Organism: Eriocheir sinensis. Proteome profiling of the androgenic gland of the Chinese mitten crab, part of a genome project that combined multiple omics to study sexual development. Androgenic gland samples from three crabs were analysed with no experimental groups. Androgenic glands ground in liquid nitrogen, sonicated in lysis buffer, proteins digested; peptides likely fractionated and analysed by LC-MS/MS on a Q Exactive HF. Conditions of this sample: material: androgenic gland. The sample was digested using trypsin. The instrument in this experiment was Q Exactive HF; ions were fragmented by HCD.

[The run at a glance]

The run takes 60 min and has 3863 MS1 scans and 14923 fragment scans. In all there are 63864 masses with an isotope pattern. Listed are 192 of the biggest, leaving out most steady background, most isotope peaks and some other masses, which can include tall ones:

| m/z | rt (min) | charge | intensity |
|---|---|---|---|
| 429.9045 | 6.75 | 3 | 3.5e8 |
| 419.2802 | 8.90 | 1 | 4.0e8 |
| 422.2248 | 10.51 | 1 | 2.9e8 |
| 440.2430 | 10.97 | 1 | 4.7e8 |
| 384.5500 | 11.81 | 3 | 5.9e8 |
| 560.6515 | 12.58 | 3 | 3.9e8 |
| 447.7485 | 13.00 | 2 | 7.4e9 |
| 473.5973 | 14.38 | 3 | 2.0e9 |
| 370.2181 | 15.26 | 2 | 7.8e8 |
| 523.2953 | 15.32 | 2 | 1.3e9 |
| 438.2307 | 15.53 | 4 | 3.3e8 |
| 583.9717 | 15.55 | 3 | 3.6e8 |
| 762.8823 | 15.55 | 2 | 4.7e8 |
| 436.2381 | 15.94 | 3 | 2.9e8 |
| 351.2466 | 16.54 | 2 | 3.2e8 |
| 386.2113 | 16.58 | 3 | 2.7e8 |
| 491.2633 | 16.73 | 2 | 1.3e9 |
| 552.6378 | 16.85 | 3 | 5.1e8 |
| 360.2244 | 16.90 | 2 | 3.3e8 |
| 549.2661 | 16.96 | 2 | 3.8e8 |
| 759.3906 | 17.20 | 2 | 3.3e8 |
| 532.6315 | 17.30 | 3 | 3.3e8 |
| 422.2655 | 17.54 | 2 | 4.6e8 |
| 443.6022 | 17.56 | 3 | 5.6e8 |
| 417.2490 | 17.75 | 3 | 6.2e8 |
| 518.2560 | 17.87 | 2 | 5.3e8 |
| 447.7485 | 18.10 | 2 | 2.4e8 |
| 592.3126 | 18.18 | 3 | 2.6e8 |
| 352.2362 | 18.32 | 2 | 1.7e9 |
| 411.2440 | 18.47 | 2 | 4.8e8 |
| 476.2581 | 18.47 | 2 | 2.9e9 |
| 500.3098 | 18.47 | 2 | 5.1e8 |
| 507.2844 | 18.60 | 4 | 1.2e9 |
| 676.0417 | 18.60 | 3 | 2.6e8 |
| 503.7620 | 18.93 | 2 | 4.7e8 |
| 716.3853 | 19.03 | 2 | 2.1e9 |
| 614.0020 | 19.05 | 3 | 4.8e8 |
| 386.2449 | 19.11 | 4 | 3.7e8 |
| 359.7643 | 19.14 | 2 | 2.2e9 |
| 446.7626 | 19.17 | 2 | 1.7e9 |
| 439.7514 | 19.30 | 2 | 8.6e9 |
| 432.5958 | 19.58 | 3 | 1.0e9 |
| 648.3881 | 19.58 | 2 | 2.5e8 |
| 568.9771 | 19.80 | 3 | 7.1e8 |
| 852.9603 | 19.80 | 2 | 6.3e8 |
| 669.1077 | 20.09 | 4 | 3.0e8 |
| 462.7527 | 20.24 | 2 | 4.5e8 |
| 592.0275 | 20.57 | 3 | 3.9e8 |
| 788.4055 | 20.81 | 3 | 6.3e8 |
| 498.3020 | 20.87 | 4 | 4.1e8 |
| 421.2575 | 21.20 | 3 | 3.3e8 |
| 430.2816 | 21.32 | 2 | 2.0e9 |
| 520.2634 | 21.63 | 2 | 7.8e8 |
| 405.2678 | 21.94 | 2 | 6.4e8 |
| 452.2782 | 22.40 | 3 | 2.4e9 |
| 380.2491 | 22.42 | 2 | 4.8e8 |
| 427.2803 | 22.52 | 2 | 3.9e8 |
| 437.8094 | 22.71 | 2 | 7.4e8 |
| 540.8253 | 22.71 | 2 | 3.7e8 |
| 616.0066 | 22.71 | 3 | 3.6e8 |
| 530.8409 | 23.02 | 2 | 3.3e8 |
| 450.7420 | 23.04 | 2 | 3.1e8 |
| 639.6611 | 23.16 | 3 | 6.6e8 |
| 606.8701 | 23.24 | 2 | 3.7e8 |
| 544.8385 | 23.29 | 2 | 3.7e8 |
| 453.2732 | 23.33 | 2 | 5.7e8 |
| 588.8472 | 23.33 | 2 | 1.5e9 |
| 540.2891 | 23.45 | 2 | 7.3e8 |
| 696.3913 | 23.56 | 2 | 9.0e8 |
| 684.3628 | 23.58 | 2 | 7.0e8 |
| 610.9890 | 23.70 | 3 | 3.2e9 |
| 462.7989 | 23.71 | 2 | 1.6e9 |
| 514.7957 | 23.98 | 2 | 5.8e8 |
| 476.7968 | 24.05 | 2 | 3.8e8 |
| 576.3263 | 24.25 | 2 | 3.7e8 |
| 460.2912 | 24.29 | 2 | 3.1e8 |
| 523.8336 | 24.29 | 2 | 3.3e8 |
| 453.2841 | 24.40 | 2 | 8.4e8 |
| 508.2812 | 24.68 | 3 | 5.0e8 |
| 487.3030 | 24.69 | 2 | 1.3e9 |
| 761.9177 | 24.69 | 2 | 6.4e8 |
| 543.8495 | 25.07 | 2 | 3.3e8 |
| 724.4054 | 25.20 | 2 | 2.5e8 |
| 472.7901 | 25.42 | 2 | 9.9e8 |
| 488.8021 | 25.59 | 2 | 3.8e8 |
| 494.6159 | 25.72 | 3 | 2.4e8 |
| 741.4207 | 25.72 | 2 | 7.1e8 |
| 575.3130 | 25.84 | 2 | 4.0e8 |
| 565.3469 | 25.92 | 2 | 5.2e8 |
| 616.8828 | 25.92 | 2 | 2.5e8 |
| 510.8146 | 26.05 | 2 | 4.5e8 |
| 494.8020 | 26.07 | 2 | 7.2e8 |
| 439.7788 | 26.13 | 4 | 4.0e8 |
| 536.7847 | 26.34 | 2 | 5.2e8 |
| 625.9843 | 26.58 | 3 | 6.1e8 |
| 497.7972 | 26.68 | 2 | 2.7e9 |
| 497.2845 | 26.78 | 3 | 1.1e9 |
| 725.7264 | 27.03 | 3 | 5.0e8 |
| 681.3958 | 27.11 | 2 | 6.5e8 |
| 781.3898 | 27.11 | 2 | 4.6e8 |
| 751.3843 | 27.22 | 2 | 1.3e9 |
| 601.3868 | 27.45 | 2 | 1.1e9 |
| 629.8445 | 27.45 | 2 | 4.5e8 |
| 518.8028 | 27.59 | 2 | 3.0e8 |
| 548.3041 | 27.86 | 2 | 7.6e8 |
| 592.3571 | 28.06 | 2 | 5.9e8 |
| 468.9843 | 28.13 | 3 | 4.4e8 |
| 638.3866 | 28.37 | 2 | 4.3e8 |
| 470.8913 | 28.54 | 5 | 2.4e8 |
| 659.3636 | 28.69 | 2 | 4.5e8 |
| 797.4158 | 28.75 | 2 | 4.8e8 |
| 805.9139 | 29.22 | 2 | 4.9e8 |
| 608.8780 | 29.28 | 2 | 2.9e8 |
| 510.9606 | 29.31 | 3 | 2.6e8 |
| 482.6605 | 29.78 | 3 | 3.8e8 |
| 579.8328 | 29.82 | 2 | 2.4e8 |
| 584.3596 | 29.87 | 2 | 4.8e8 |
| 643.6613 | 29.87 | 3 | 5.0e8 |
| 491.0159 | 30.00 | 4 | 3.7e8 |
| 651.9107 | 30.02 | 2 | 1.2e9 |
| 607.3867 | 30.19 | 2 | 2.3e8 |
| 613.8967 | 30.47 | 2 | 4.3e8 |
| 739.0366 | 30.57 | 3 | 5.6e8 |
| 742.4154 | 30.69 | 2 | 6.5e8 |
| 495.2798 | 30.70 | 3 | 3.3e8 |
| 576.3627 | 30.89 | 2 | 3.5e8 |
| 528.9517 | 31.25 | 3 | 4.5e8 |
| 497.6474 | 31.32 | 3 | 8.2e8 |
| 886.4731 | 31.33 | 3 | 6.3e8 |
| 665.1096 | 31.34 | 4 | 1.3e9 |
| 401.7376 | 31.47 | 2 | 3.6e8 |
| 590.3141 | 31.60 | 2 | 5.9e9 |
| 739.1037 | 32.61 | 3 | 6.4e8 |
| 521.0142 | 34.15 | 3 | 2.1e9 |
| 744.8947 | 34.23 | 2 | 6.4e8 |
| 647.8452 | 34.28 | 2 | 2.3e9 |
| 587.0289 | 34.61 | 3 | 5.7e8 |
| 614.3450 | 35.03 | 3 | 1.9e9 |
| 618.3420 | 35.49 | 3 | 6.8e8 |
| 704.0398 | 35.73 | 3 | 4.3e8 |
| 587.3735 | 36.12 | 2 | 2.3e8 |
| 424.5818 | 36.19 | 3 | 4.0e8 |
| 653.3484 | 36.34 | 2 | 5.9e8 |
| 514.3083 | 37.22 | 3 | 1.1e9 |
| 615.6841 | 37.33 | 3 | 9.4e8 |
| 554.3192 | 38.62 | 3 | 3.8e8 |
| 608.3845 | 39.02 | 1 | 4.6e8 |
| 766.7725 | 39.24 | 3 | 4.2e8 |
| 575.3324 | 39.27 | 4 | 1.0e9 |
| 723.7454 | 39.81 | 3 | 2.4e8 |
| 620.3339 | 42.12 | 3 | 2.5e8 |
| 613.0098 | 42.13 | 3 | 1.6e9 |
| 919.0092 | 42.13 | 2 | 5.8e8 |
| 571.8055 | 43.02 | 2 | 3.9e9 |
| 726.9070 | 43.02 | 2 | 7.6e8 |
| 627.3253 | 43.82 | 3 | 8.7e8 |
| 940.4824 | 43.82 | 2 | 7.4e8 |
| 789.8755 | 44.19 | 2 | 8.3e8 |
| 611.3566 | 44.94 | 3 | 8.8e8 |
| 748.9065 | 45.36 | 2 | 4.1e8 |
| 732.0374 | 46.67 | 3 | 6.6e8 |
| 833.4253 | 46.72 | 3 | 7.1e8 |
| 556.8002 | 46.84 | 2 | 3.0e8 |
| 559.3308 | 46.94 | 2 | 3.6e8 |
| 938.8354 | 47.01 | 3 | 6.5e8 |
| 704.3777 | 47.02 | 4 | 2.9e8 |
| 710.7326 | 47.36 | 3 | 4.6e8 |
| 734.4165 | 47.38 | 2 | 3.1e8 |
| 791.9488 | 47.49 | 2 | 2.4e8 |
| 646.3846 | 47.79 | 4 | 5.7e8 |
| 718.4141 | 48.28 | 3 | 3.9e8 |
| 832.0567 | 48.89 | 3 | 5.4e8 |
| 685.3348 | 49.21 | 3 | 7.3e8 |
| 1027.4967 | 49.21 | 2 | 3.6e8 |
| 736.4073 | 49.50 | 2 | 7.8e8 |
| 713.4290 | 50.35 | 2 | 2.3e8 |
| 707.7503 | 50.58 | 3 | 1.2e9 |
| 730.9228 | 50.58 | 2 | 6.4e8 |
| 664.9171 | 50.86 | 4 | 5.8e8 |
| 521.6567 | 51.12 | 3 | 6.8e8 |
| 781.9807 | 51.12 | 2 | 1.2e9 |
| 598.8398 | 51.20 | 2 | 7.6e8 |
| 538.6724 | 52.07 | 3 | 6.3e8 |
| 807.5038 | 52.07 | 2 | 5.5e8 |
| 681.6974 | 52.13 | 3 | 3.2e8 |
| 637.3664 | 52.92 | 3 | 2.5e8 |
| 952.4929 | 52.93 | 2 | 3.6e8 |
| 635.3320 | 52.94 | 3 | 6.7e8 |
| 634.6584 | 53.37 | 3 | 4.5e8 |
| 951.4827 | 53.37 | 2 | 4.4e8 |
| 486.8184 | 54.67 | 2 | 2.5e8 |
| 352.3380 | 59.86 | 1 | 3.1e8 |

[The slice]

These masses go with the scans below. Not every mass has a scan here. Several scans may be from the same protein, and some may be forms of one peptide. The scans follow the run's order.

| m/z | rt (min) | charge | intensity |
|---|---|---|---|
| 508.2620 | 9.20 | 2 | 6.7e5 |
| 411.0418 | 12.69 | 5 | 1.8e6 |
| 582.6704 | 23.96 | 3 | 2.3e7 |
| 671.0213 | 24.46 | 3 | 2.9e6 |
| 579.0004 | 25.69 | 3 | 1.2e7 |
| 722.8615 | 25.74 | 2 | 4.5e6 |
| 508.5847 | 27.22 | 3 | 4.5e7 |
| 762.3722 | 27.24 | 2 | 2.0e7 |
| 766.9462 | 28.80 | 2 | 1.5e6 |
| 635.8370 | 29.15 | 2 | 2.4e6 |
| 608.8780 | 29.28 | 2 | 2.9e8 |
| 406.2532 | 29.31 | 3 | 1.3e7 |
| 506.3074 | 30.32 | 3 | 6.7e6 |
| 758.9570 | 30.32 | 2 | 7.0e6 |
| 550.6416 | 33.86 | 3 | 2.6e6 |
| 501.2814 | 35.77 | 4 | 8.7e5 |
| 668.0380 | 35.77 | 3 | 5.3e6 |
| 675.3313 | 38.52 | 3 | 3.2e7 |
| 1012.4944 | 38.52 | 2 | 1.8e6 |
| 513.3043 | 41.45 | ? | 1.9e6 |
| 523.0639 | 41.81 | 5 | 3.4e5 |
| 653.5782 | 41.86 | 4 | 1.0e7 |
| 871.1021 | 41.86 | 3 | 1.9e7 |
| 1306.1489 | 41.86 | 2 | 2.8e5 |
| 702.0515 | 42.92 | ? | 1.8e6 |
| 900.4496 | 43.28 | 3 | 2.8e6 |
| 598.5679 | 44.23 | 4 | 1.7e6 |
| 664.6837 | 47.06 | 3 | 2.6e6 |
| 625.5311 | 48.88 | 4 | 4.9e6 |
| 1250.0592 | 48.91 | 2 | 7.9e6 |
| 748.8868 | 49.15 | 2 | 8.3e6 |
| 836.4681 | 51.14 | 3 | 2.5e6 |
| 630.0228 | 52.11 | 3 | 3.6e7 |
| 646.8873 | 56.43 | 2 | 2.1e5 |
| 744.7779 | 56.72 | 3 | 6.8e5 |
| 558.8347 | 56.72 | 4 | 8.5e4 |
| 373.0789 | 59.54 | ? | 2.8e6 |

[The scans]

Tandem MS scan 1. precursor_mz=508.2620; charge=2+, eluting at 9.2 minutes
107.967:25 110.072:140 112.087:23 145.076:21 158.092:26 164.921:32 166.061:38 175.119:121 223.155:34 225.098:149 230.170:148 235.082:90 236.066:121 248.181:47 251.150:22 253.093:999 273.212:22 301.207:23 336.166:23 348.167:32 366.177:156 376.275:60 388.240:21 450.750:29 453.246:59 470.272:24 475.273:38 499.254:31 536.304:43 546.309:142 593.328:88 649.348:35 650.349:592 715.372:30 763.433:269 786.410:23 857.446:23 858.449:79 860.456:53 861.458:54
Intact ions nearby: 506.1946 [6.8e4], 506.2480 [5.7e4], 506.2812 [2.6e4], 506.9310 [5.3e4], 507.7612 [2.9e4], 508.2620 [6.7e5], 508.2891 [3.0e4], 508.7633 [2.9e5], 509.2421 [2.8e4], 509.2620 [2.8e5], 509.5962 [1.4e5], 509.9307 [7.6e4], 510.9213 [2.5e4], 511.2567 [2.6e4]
Peptide: DHIGGC[Carbamidomethyl]K[TMT6plex] 0.99
Peak labels: 110.07: Imm-H, 223.16: internal HI-CO, 225.10: a2, 230.17: cleaved tag, 235.08: b2-H2O, 251.15: internal HI, 253.09: b2, 348.17: b3-H2O, 366.18: b3, 376.28: y1, 450.75: y6^2, 499.25: p-H2O^2, 536.30: y2, 593.33: y3, 650.35: y4, 763.43: y5

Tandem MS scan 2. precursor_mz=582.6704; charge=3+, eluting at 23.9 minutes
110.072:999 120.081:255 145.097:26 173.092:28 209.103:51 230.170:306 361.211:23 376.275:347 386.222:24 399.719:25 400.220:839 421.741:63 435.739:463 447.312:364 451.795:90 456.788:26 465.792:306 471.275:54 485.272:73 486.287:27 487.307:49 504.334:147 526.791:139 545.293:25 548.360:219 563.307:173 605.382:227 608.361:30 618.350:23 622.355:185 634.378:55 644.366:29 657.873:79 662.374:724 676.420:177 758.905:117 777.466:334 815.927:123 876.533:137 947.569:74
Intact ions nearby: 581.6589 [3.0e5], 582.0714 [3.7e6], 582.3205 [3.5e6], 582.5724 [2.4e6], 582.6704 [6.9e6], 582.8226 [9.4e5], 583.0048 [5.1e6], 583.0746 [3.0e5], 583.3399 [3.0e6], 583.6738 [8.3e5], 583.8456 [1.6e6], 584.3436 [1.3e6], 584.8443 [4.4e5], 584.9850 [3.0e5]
Peptide: [TMT6plex]-MTTVHAVTATQK[TMT6plex] 0.99
Peak labels: 110.07: Imm-H, 145.10: internal TA-CO, 173.09: internal TA, 209.10: internal HA, 230.17: cleaved tag, 361.21: b1, 376.28: y1, 400.22: b5^2, 435.74: b6^2, 485.27: b7^2, 487.31: y2-NH3, 504.33: y2, 526.79: b8-H2O^2, 545.29: b3-H2O, 563.31: b3, 605.38: y3, 634.38: a4, 644.37: b4-H2O, 662.37: b4, 676.42: y4, 777.47: y5, 876.53: y6, 947.57: y7

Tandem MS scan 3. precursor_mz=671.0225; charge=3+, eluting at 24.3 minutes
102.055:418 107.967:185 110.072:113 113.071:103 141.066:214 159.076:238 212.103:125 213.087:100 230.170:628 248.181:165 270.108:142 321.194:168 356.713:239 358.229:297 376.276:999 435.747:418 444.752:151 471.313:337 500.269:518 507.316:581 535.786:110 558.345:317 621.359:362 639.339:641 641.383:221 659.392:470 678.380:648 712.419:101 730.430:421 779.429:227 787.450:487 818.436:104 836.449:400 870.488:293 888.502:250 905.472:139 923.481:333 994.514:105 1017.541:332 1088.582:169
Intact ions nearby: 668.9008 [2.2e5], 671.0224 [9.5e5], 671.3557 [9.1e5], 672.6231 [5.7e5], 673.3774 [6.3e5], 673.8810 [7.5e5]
Peptide: [TMT6plex]-QISTAGTEASGTGNMK[TMT6plex] 0.99
Peak labels: 102.06: Imm-E, 141.07: internal GT-H2O, 159.08: internal GT, 230.17: cleaved tag, 358.23: b1, 376.28: y1, 471.31: b2, 507.32: y2, 558.35: b3, 621.36: y3, 641.38: b4-H2O, 659.39: b4, 678.38: y4, 712.42: b5-H2O, 730.43: b5, 779.43: y5, 787.45: b6, 818.44: y6-H2O, 836.45: y6, 870.49: b7-H2O, 888.50: b7, 905.47: y7-H2O, 923.48: y7, 994.51: y8, 1017.54: b8, 1088.58: b9

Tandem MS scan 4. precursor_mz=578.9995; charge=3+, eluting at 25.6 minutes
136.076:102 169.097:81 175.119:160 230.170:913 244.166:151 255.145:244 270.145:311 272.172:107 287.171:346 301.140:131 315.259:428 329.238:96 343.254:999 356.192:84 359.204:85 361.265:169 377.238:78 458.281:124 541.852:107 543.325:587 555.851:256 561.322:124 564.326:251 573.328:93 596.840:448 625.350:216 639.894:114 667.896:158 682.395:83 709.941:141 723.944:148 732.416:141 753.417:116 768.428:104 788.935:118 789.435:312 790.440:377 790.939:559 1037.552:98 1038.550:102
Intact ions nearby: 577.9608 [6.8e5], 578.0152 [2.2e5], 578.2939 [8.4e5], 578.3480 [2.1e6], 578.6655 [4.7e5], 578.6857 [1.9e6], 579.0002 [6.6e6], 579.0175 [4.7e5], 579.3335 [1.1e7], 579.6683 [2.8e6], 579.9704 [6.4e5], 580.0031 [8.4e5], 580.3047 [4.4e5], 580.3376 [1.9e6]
Peptide: [TMT6plex]-FQNK[TMT6plex]TN[Deamidated]GITPR 0.95
Peak labels: 175.12: y1, 230.17: cleaved tag, 255.15: y2-NH3, 272.17: y2, 356.19: y3-NH3, 377.24: b1, 543.33: y5, 573.33: p-NH3^3, 596.84: b6^2, 625.35: b7^2, 732.42: b9^2

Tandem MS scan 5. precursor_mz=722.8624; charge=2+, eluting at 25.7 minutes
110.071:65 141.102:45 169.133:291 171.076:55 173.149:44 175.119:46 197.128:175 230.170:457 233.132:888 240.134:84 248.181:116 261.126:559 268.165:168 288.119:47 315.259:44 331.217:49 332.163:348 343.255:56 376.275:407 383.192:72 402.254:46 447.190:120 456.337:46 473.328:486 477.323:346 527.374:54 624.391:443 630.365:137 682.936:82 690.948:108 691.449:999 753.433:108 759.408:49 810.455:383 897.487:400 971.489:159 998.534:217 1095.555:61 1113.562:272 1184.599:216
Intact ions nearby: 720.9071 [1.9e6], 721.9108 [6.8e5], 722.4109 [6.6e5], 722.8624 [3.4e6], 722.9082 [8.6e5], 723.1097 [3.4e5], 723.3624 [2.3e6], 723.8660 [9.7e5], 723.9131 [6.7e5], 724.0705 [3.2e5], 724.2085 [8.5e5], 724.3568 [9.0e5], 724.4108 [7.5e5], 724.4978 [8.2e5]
Peptide: M[Oxidation]LADTSGEFTK[TMT6plex] 0.99
Peak labels: 197.13: b2-CH4SO, 230.17: cleaved tag, 233.13: a2, 261.13: b2, 268.17: b3-CH4SO, 288.12: internal ADT, 332.16: b3, 376.28: y1, 383.19: b4-CH4SO, 447.19: b4, 477.32: y2, 624.39: y3, 753.43: y4, 810.46: y5, 897.49: y6, 998.53: y7, 1095.56: y8-H2O, 1113.56: y8, 1184.60: y9

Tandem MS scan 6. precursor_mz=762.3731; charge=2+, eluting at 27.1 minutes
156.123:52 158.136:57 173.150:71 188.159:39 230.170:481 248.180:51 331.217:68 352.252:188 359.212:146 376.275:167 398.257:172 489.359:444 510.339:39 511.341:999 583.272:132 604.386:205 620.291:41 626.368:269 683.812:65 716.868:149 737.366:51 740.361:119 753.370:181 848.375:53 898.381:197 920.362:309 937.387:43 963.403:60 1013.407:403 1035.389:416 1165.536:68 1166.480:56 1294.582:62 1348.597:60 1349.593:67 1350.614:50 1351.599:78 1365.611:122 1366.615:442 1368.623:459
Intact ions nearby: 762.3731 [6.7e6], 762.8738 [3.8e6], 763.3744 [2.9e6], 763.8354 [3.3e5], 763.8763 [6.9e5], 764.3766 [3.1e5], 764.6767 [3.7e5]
Peptide: [TMT6plex]-EC[Carbamidomethyl]TYDDIK[TMT6plex] + a sodium ion in place of a proton (+21.982 Da) (site open) 0.90
Peak labels: 230.17: cleaved tag, 331.22: a1, 359.21: b1, 376.28: y1, 489.36: y2, 583.27: y7^2, 604.39: y3, 620.29: b3, 753.37: p-H2O^2, 920.36: b5, 1035.39: b6, 1165.54: y7

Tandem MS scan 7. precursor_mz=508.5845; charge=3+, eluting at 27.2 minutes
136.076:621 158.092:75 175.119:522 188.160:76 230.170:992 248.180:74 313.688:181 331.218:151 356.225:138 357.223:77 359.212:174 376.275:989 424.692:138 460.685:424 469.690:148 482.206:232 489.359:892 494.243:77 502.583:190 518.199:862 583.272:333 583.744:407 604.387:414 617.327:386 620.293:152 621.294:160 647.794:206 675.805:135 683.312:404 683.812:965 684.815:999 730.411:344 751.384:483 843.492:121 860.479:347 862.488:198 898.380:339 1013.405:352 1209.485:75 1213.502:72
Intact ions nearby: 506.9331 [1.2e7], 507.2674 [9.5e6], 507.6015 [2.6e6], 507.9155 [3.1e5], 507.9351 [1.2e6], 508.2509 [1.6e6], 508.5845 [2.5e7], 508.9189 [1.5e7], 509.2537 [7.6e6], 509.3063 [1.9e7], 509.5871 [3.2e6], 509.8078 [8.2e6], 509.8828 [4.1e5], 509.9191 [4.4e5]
Same neutral mass as scan 6, at another charge and at about the same time. The peaks in common include scan 6's b1, b3, y1, y2, y3 and y7^2.
Peptide: [TMT6plex]-EC[Carbamidomethyl]TYDDIK[TMT6plex] and a sodium ion in place of a proton (+21.982 Da), position not fixed by the fragments 0.90
Peak labels: 136.08: Imm-Y, 230.17: cleaved tag, 331.22: a1, 359.21: b1, 376.28: y1, 489.36: y2, 502.58: p-H2O^3, 583.27: y7^2, 604.39: y3, 620.29: b3

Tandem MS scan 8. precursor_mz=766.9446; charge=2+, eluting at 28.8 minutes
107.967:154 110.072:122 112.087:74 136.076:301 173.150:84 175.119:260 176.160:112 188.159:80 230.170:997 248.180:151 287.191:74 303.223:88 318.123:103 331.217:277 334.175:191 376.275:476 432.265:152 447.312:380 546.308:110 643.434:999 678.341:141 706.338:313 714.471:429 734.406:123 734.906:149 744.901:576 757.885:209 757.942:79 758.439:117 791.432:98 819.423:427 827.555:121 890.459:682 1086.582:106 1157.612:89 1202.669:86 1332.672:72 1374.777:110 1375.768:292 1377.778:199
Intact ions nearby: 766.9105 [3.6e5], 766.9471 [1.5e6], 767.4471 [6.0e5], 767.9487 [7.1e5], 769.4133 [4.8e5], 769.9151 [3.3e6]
Peptide: [TMT6plex]-TTNC[Carbamidomethyl]LAPVAK[TMT6plex] 0.99
Peak labels: 230.17: cleaved tag, 303.22: a1, 331.22: b1, 376.28: y1, 432.27: b2, 447.31: y2, 546.31: b3, 643.43: y4, 678.34: a4, 706.34: b4, 714.47: y5, 757.94: p-H2O^2, 758.44: p-NH3^2, 791.43: a5, 819.42: b5, 827.56: y6, 890.46: b6, 1086.58: b8, 1157.61: b9, 1202.67: y9

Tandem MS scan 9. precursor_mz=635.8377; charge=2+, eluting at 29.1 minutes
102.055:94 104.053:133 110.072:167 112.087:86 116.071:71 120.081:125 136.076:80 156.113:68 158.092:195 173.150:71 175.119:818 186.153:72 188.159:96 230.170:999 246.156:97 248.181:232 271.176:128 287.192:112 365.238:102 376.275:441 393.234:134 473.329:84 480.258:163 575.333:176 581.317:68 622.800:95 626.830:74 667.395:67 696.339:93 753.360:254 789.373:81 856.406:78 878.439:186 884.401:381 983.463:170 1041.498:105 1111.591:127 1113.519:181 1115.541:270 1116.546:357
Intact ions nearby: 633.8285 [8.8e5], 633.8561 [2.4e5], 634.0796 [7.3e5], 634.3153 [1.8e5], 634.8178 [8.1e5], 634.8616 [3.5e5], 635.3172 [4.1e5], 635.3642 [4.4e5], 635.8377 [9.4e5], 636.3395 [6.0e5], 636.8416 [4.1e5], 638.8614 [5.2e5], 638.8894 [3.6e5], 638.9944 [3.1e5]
Peptide: [TMT6plex]-YSSEGMVIR 0.95
Peak labels: 102.06: Imm-E, 104.05: Imm-M, 112.09: Imm-R-NH3, 136.08: Imm-Y, 158.09: y1-NH3, 175.12: y1, 230.17: cleaved tag, 271.18: y2-NH3, 365.24: a1, 393.23: b1, 575.33: y5, 626.83: p-H2O^2, 696.34: b4, 753.36: b5, 856.41: a6, 878.44: y8, 884.40: b6, 983.46: b7

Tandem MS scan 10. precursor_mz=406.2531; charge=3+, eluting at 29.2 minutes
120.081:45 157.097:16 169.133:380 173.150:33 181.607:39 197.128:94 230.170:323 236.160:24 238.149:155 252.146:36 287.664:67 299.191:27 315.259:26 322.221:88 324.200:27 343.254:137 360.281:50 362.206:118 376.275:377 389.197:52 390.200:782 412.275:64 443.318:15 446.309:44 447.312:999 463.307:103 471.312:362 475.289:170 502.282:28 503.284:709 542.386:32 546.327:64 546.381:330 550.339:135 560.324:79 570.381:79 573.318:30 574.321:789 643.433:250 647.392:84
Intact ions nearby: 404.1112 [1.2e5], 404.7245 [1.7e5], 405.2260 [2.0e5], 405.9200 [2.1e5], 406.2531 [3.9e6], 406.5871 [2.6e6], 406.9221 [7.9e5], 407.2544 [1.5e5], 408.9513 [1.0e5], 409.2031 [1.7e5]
Compared with scan 8, the neutral mass is about 316.14 Da lighter. The peaks in common include scan 8's y1, y2 and y4. Moved by the same mass: that scan's b4 to 390.20 (b1 here), b5 to 503.28 (b2 here), b6 to 574.32 (b3 here).
Peptide: [TMT6plex]-C[Carbamidomethyl]LAPVAK[TMT6plex] 0.99
Peak labels: 169.13: internal PV-CO, 197.13: internal PV, 230.17: cleaved tag, 322.22: y4^2, 362.21: a1, 376.28: y1, 390.20: b1, 447.31: y2, 475.29: a2, 503.28: b2, 546.33: a3, 546.38: y3, 574.32: b3, 643.43: y4

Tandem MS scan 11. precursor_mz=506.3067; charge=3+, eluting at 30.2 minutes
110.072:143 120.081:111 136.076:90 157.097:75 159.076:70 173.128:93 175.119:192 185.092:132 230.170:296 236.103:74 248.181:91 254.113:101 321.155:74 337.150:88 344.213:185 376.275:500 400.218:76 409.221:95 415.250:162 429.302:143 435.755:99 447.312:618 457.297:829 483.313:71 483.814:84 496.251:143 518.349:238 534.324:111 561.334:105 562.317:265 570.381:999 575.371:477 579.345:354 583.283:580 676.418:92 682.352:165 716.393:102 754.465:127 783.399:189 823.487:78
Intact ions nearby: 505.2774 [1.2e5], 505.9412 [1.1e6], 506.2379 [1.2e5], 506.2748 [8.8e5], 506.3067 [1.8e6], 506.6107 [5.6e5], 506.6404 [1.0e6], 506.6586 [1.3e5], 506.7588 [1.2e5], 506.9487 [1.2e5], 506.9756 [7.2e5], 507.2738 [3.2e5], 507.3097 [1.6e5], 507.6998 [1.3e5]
Peptide: [TMT6plex]-NIIPSSTGAAK[TMT6plex] 0.99
Peak labels: 157.10: internal PS-CO, 159.08: internal TG, 185.09: internal PS, 230.17: cleaved tag, 344.21: b1, 376.28: y1, 429.30: a2, 447.31: y2, 457.30: b2, 518.35: y3, 570.38: b3, 575.37: y4, 676.42: y5, 754.47: b5, 823.49: b6-H2O

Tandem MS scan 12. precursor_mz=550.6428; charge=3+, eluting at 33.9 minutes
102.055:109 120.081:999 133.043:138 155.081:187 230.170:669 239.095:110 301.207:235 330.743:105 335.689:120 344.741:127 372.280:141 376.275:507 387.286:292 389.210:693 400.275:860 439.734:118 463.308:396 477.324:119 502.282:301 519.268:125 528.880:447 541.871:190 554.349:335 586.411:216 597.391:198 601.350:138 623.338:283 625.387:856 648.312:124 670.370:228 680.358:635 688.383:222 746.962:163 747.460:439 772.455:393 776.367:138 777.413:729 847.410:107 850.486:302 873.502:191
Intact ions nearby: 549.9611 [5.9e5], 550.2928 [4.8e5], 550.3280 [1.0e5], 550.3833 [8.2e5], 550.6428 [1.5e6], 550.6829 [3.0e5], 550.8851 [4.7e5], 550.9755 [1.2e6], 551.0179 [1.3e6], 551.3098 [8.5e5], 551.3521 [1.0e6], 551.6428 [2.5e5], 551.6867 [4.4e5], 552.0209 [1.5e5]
Peptide: [TMT6plex]-AVPGAFTPGC[Carbamidomethyl]SK[TMT6plex] 0.99
Peak labels: 120.08: Imm-F, 133.04: Imm-C(cam), 155.08: internal PG, 230.17: cleaved tag, 301.21: b1, 372.28: a2, 376.28: y1, 389.21: y5^2, 400.28: b2, 439.73: y6^2, 463.31: y2, 554.35: b4, 597.39: a5, 623.34: y3, 625.39: b5, 680.36: y4, 772.46: b6, 777.41: y5, 873.50: b7

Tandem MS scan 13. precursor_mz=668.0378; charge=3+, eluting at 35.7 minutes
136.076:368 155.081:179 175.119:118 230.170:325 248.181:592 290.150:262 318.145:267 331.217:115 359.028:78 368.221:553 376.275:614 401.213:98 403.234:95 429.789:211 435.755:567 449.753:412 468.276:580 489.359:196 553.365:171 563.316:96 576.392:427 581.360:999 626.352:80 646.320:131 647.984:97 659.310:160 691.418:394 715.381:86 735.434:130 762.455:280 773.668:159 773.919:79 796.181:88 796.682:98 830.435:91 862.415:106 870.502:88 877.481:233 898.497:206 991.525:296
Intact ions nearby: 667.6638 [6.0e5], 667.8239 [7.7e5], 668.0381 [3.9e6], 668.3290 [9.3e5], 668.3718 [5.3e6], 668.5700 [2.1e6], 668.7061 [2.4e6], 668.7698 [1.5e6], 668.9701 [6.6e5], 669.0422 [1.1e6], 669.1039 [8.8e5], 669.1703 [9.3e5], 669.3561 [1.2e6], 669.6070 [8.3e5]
Peptide: [TMT6plex]-THLPGYINN[Deamidated]ADSIK[TMT6plex] 0.98
Peak labels: 136.08: Imm-Y, 155.08: internal PG, 230.17: cleaved tag, 318.15: internal PGY, 331.22: b1, 368.22: b5^2, 376.28: y1, 449.75: b6^2, 468.28: b2, 489.36: y2, 553.37: a3, 563.32: b8^2, 576.39: y3, 581.36: b3, 691.42: y4, 735.43: b5, 762.46: y5, 870.50: a6, 877.48: y6, 898.50: b6, 991.53: y7

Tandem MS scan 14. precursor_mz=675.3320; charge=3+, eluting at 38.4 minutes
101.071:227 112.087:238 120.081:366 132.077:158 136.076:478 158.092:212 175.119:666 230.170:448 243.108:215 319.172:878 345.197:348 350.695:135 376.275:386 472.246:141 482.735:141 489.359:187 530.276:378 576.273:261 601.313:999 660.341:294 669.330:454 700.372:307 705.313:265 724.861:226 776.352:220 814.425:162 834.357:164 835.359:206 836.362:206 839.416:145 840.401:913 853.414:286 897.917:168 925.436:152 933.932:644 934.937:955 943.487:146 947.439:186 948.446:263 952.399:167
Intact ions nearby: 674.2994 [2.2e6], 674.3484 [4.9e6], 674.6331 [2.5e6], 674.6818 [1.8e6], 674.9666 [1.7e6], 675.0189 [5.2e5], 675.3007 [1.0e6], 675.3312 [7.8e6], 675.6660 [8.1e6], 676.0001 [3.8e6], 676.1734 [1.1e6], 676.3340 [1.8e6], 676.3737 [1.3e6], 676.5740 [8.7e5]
Peptide: no peptide assigned

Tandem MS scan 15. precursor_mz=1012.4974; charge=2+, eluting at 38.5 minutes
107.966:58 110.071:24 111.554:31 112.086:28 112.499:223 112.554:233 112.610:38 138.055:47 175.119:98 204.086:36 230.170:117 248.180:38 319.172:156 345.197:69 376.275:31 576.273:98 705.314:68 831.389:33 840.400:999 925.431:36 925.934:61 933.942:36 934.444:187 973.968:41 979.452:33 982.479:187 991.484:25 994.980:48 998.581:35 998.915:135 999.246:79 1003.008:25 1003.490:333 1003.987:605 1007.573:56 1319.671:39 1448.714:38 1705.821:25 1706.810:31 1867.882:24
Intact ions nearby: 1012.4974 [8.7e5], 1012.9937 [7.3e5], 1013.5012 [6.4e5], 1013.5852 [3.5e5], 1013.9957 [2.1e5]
Peptide: [TMT6plex]-DGGAAVNQLLEEQESGR with a sodium ion in place of a proton (+21.982 Da) (unlocalised) 0.35
Peak labels: 112.09: Imm-R-NH3, 175.12: y1, 230.17: cleaved tag, 319.17: y3, 345.20: b1, 576.27: y5, 705.31: y6, 831.39: y16-H2O^2, 840.40: y16^2, 1003.49: p-H2O^2, 1003.99: p-NH3^2, 1319.67: b11, 1448.71: b12, 1705.82: b14, 1706.81: b14+i

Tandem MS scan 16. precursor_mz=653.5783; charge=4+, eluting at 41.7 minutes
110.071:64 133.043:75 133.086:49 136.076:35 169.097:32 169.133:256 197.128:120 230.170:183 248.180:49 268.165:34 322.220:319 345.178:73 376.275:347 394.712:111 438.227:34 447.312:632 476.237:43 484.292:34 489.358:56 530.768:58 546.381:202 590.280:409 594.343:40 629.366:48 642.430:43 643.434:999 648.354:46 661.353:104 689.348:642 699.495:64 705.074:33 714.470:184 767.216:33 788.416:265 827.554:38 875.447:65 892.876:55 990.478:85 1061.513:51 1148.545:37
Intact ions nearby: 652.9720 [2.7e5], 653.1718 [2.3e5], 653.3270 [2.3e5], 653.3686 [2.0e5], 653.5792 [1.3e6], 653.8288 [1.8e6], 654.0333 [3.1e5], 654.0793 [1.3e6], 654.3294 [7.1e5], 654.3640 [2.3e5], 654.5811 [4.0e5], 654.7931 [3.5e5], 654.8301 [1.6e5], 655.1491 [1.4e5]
Compared with scan 8, this peptide measures about 1078.41 Da heavier. Recurring here: scan 8's y1, y2, y4, y5 and y6.
Peptide: [TMT6plex]-DMNVVSN[Deamidated]ASC[Carbamidomethyl]TTNC[Carbamidomethyl]LAPVAK[TMT6plex] 0.98
Peak labels: 133.04: Imm-C(cam), 169.10: internal AP, 169.13: internal PV-CO, 197.13: internal PV, 230.17: cleaved tag, 268.17: internal APV, 322.22: y4^2, 376.28: y1, 447.31: y2, 476.24: b2, 546.38: y3, 590.28: b3, 643.43: y4, 661.35: a4, 689.35: b4, 714.47: y5, 788.42: b5, 827.55: y6, 875.45: b6, 990.48: b7, 1061.51: b8, 1148.55: b9

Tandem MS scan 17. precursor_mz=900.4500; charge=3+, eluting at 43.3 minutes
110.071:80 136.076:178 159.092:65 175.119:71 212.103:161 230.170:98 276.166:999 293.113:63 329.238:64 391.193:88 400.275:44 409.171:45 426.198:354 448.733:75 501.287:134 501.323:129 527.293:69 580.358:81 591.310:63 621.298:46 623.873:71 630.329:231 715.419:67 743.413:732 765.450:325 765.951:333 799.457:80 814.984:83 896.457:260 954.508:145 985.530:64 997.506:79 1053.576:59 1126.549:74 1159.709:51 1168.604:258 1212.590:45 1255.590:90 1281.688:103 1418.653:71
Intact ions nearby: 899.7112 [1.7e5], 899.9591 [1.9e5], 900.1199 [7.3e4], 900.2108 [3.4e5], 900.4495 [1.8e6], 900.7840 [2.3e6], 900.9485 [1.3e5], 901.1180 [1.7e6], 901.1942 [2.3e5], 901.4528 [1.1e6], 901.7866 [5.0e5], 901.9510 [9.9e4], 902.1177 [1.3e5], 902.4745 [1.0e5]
Peptide: [TMT6plex]-VGDELPNVDLYEETPAHTVN[Deamidated]TR 0.99
Peak labels: 110.07: Imm-H, 136.08: Imm-Y, 175.12: y1, 212.10: internal PN, 230.17: cleaved tag, 276.17: y2, 293.11: internal YE, 329.24: b1, 391.19: y3, 426.20: internal PNVD, 448.73: y8^2, 501.29: b3, 591.31: y5, 621.30: internal PAHTVN[Deamidated], 630.33: b4, 715.42: a5, 743.41: b5, 896.46: y8, 954.51: b7, 997.51: y9, 1053.58: b8, 1126.55: y10, 1168.60: b9, 1212.59: b20^2, 1255.59: y11, 1281.69: b10, 1418.65: y12

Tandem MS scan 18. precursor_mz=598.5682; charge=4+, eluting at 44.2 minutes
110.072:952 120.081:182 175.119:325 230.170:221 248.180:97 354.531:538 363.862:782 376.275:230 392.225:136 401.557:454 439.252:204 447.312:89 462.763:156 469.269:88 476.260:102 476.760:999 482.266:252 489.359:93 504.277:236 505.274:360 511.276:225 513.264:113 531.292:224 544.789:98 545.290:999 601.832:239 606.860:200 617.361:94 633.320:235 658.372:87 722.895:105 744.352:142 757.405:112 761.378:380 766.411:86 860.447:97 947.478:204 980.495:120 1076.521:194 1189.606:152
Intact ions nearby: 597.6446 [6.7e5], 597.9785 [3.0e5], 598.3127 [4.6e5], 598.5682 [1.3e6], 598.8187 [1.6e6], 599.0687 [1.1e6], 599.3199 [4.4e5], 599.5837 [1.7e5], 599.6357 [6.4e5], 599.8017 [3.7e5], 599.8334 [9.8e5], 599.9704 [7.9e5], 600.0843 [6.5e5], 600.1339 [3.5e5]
Peptide: unassigned

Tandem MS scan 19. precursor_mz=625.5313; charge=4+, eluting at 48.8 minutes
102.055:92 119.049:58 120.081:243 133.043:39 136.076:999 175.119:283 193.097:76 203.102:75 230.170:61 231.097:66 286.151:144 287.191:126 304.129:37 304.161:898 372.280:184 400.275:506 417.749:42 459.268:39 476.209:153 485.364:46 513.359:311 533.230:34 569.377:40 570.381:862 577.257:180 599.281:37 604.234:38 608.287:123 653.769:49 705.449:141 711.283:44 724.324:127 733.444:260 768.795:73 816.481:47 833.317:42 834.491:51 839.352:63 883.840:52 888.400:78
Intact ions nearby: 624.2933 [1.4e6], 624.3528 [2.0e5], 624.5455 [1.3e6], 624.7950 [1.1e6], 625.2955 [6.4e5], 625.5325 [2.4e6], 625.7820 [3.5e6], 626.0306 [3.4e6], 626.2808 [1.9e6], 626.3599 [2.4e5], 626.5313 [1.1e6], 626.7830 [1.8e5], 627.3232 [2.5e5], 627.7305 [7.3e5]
Peptide: no confident match

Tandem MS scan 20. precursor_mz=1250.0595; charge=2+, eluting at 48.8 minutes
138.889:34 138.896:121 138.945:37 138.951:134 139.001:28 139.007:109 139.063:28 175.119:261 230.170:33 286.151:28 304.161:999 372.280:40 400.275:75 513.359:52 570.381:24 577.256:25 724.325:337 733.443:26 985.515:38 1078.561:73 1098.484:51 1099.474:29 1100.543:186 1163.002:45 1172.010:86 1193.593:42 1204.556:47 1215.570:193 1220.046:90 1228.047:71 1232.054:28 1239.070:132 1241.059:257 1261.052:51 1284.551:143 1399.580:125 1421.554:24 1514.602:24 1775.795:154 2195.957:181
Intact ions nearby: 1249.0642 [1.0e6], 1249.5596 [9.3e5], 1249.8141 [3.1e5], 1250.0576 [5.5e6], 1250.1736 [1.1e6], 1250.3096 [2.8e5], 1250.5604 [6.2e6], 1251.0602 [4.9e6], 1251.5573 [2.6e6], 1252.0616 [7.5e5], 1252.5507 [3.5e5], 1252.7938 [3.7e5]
Peptide: [TMT6plex]-GILGYTEDDVVSC[Carbamidomethyl]DFTGDER plus a sodium ion in place of a proton (+21.982 Da), site not determined 0.90
Peak labels: 175.12: y1, 230.17: cleaved tag, 286.15: y2-H2O, 304.16: y2, 372.28: a2, 400.28: b2, 513.36: b3, 570.38: b4, 577.26: y5, 724.33: y6, 733.44: b5, 985.52: b7, 1100.54: b8, 1215.57: b9, 1241.06: p-H2O^2, 1284.55: y11, 1399.58: y12, 1514.60: y13, 1775.80: b14, 2195.96: b18

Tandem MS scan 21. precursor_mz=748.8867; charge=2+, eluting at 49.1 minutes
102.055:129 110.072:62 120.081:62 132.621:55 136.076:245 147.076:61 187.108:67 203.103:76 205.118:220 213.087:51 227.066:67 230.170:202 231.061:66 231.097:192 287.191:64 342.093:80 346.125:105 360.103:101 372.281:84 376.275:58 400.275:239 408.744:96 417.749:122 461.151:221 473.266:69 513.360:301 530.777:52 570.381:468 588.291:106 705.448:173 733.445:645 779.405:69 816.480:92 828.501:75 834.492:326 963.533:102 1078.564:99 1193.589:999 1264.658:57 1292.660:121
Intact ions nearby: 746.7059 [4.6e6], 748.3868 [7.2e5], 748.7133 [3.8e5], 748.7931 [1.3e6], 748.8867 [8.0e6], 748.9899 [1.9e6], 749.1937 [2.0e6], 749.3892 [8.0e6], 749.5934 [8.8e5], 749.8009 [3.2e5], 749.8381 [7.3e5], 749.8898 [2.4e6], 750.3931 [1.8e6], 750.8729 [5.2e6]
Compared with scan 20, the neutral mass is about 1002.35 Da lighter. The peaks in common include scan 20's b2, b3, b4 and b5. Moved by the same mass: scan 20's b18 to 1193.59 (b9 here).
Peptide: [TMT6plex]-GILGYTEDDVVS 0.99
Peak labels: 102.06: Imm-E, 136.08: Imm-Y, 187.11: y2-H2O, 203.10: internal TE-CO, 205.12: y2, 213.09: internal TE-H2O, 230.17: cleaved tag, 231.06: internal DD, 231.10: internal TE, 287.19: b1, 342.09: internal EDD-H2O, 346.13: internal TED, 360.10: internal EDD, 372.28: a2, 400.28: b2, 461.15: internal TEDD, 513.36: b3, 570.38: b4, 705.45: a5, 733.45: b5, 816.48: b6-H2O, 834.49: b6, 963.53: b7, 1078.56: b8, 1193.59: b9, 1264.66: a10, 1292.66: b10

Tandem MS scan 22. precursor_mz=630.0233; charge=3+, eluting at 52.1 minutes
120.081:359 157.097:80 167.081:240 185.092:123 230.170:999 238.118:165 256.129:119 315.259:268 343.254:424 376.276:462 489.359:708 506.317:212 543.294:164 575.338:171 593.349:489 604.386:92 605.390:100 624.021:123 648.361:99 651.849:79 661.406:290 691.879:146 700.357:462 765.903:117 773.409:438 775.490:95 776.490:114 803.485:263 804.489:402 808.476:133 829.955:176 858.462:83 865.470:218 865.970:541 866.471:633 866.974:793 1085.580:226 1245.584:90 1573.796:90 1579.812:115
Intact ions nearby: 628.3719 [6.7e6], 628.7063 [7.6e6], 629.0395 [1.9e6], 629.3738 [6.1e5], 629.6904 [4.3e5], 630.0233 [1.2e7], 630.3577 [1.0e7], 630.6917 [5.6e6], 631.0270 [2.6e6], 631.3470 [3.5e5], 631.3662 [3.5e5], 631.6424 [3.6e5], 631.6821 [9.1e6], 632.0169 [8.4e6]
Peptide: no peptide assigned

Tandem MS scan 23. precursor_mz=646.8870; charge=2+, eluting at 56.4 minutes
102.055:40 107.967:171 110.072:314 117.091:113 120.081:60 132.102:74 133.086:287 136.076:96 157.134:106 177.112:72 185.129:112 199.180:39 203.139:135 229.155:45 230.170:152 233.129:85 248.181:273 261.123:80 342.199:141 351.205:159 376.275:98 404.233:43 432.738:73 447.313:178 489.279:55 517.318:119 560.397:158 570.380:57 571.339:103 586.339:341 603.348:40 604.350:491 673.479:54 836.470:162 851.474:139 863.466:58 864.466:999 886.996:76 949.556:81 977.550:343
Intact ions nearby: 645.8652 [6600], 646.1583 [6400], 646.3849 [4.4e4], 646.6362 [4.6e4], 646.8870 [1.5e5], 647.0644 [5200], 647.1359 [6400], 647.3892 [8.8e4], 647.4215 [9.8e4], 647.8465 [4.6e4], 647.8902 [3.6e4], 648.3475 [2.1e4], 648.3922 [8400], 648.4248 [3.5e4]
Peptide: [TMT6plex]-SSLSPYILAL 0.99
Peak labels: 132.10: y1, 136.08: Imm-Y, 185.13: y2-H2O, 203.14: y2, 230.17: cleaved tag, 233.13: internal PY-CO, 261.12: internal PY, 404.23: b2, 517.32: b3, 586.34: b4-H2O, 604.35: b4, 836.47: a6, 864.47: b6, 949.56: a7, 977.55: b7

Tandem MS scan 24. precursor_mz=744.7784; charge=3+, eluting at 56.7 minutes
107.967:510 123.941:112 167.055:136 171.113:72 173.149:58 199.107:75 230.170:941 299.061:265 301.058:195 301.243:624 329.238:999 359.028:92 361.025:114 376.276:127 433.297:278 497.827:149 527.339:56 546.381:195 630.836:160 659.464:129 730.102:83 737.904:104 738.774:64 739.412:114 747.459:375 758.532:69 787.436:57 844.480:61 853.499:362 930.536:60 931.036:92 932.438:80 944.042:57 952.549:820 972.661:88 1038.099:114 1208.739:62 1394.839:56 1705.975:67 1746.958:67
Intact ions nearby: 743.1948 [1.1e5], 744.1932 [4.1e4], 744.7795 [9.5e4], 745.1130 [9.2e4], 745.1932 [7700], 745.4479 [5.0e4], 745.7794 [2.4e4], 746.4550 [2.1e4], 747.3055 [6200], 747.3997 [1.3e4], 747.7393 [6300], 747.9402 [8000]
Peptide: [TMT6plex]-VPTPDVSVVDLTVILGK[TMT6plex] with a sodium ion in place of a proton (+21.982 Da) (unlocalised) 0.90
Peak labels: 171.11: internal LG, 199.11: internal PT, 230.17: cleaved tag, 301.24: a1, 329.24: b1, 376.28: y1, 433.30: y2, 527.34: b3, 546.38: y3, 659.46: y4, 738.77: p-H2O^3, 739.41: b5, 747.46: y12^2, 758.53: y5, 853.50: y14^2, 944.04: y16-NH3^2, 952.55: y16^2, 972.66: y7, 1208.74: y9, 1394.84: y11, 1705.98: y14

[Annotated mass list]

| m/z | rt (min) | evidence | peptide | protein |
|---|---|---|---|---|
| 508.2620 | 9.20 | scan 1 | DHIGGC[Carbamidomethyl]K[TMT6plex] | Hemocyanin subunit 1 (A0A8K1X2Y2) |
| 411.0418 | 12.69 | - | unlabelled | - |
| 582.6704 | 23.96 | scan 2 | [TMT6plex]-MTTVHAVTATQK[TMT6plex] | Glyceraldehyde-3-phosphate dehydrogenase (D7RF64) |
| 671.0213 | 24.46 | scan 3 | [TMT6plex]-QISTAGTEASGTGNMK[TMT6plex] | PYGM of Oryctolagus cuniculus, a contaminant |
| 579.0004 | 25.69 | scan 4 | [TMT6plex]-FQNK[TMT6plex]TN[Deamidated]GITPR | PYGM of Oryctolagus cuniculus, a contaminant |
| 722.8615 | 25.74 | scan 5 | M[Oxidation]LADTSGEFTK[TMT6plex] | Prx5 |
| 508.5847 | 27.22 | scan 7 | [TMT6plex]-EC[Carbamidomethyl]TYDDIK[TMT6plex] with a sodium ion in place of a proton (+21.982 Da) (unlocalised) | Glyceraldehyde-3-phosphate dehydrogenase (D7RF64) |
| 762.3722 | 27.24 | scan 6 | [TMT6plex]-EC[Carbamidomethyl]TYDDIK[TMT6plex] with a sodium ion in place of a proton (+21.982 Da); the site is not settled | Glyceraldehyde-3-phosphate dehydrogenase (D7RF64) |
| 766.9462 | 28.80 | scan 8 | [TMT6plex]-TTNC[Carbamidomethyl]LAPVAK[TMT6plex] | Glyceraldehyde-3-phosphate dehydrogenase (D7RF64) |
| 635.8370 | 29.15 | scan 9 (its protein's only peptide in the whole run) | [TMT6plex]-YSSEGMVIR | Single VWC domain protein (A0A173DQH2) (rests on one peptide) |
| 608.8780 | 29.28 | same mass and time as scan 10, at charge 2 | [TMT6plex]-C[Carbamidomethyl]LAPVAK[TMT6plex] | Glyceraldehyde-3-phosphate dehydrogenase (D7RF64) |
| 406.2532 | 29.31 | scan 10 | [TMT6plex]-C[Carbamidomethyl]LAPVAK[TMT6plex] | Glyceraldehyde-3-phosphate dehydrogenase (D7RF64) |
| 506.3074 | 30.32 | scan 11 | [TMT6plex]-NIIPSSTGAAK[TMT6plex] | Glyceraldehyde-3-phosphate dehydrogenase (D7RF64) |
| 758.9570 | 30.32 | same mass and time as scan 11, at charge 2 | [TMT6plex]-NIIPSSTGAAK[TMT6plex] | Glyceraldehyde-3-phosphate dehydrogenase (D7RF64) |
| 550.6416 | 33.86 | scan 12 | [TMT6plex]-AVPGAFTPGC[Carbamidomethyl]SK[TMT6plex] | Prx5 |
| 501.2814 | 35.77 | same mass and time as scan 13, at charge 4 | [TMT6plex]-THLPGYINN[Deamidated]ADSIK[TMT6plex] | Prx5 |
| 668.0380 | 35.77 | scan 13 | [TMT6plex]-THLPGYINN[Deamidated]ADSIK[TMT6plex] | Prx5 |
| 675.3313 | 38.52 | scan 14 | unlabelled | - |
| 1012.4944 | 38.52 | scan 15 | [TMT6plex]-DGGAAVNQLLEEQESGR + a sodium ion in place of a proton (+21.982 Da) (site open) (only a guess) | Hemocyanin subunit 1 (A0A8K1X2Y2), if the peptide is right |
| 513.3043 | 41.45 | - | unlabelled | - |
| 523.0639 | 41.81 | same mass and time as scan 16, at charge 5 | [TMT6plex]-DMNVVSN[Deamidated]ASC[Carbamidomethyl]TTNC[Carbamidomethyl]LAPVAK[TMT6plex] | Glyceraldehyde-3-phosphate dehydrogenase (D7RF64) |
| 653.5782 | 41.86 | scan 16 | [TMT6plex]-DMNVVSN[Deamidated]ASC[Carbamidomethyl]TTNC[Carbamidomethyl]LAPVAK[TMT6plex] | Glyceraldehyde-3-phosphate dehydrogenase (D7RF64) |
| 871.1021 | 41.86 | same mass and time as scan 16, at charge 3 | [TMT6plex]-DMNVVSN[Deamidated]ASC[Carbamidomethyl]TTNC[Carbamidomethyl]LAPVAK[TMT6plex] | Glyceraldehyde-3-phosphate dehydrogenase (D7RF64) |
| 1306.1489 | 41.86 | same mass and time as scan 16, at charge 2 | [TMT6plex]-DMNVVSN[Deamidated]ASC[Carbamidomethyl]TTNC[Carbamidomethyl]LAPVAK[TMT6plex] | Glyceraldehyde-3-phosphate dehydrogenase (D7RF64) |
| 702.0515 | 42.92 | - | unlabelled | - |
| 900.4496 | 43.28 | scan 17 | [TMT6plex]-VGDELPNVDLYEETPAHTVN[Deamidated]TR | Prx5 |
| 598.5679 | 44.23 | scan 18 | unlabelled | - |
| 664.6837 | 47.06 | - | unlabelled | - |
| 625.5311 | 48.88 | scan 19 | unlabelled | - |
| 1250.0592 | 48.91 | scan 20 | [TMT6plex]-GILGYTEDDVVSC[Carbamidomethyl]DFTGDER, carrying a sodium ion in place of a proton (+21.982 Da) at an undetermined site | Glyceraldehyde-3-phosphate dehydrogenase (D7RF64) |
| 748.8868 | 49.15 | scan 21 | [TMT6plex]-GILGYTEDDVVS | Glyceraldehyde-3-phosphate dehydrogenase (D7RF64) |
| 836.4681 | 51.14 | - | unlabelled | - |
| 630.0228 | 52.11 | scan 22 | unlabelled | - |
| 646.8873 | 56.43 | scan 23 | [TMT6plex]-SSLSPYILAL | TEP1-F (D7NQT0) |
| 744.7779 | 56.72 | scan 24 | [TMT6plex]-VPTPDVSVVDLTVILGK[TMT6plex] and a sodium ion in place of a proton (+21.982 Da), position not fixed by the fragments | Glyceraldehyde-3-phosphate dehydrogenase (D7RF64) |
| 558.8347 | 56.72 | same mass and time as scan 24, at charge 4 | [TMT6plex]-VPTPDVSVVDLTVILGK[TMT6plex] plus a sodium ion in place of a proton (+21.982 Da), site not determined | Glyceraldehyde-3-phosphate dehydrogenase (D7RF64) |
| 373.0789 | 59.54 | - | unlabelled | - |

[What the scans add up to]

- Scans 2, 6, 7, 8, 10, 11, 16, 20, 21 and 24: 9 peptides of Glyceraldehyde-3-phosphate dehydrogenase (D7RF64, Eriocheir sinensis). These scans cover residues 140-159, 172-183, 202-212, 232-256 and 269-288 of its 333 residues.
- Scans 3 and 4: 2 peptides of Glycogen phosphorylase, muscle form (PYGM, P00489, Oryctolagus cuniculus), a common contaminant. These scans cover residues 480-490 and 666-681 of its 843 residues.
- Scans 5, 12, 13 and 17: 4 peptides of Peroxiredoxin-5 (Prx5, A0A7G3WD94, Eriocheir sinensis). These scans cover residues 30-51, 63-88 and 121-131 of its 183 residues.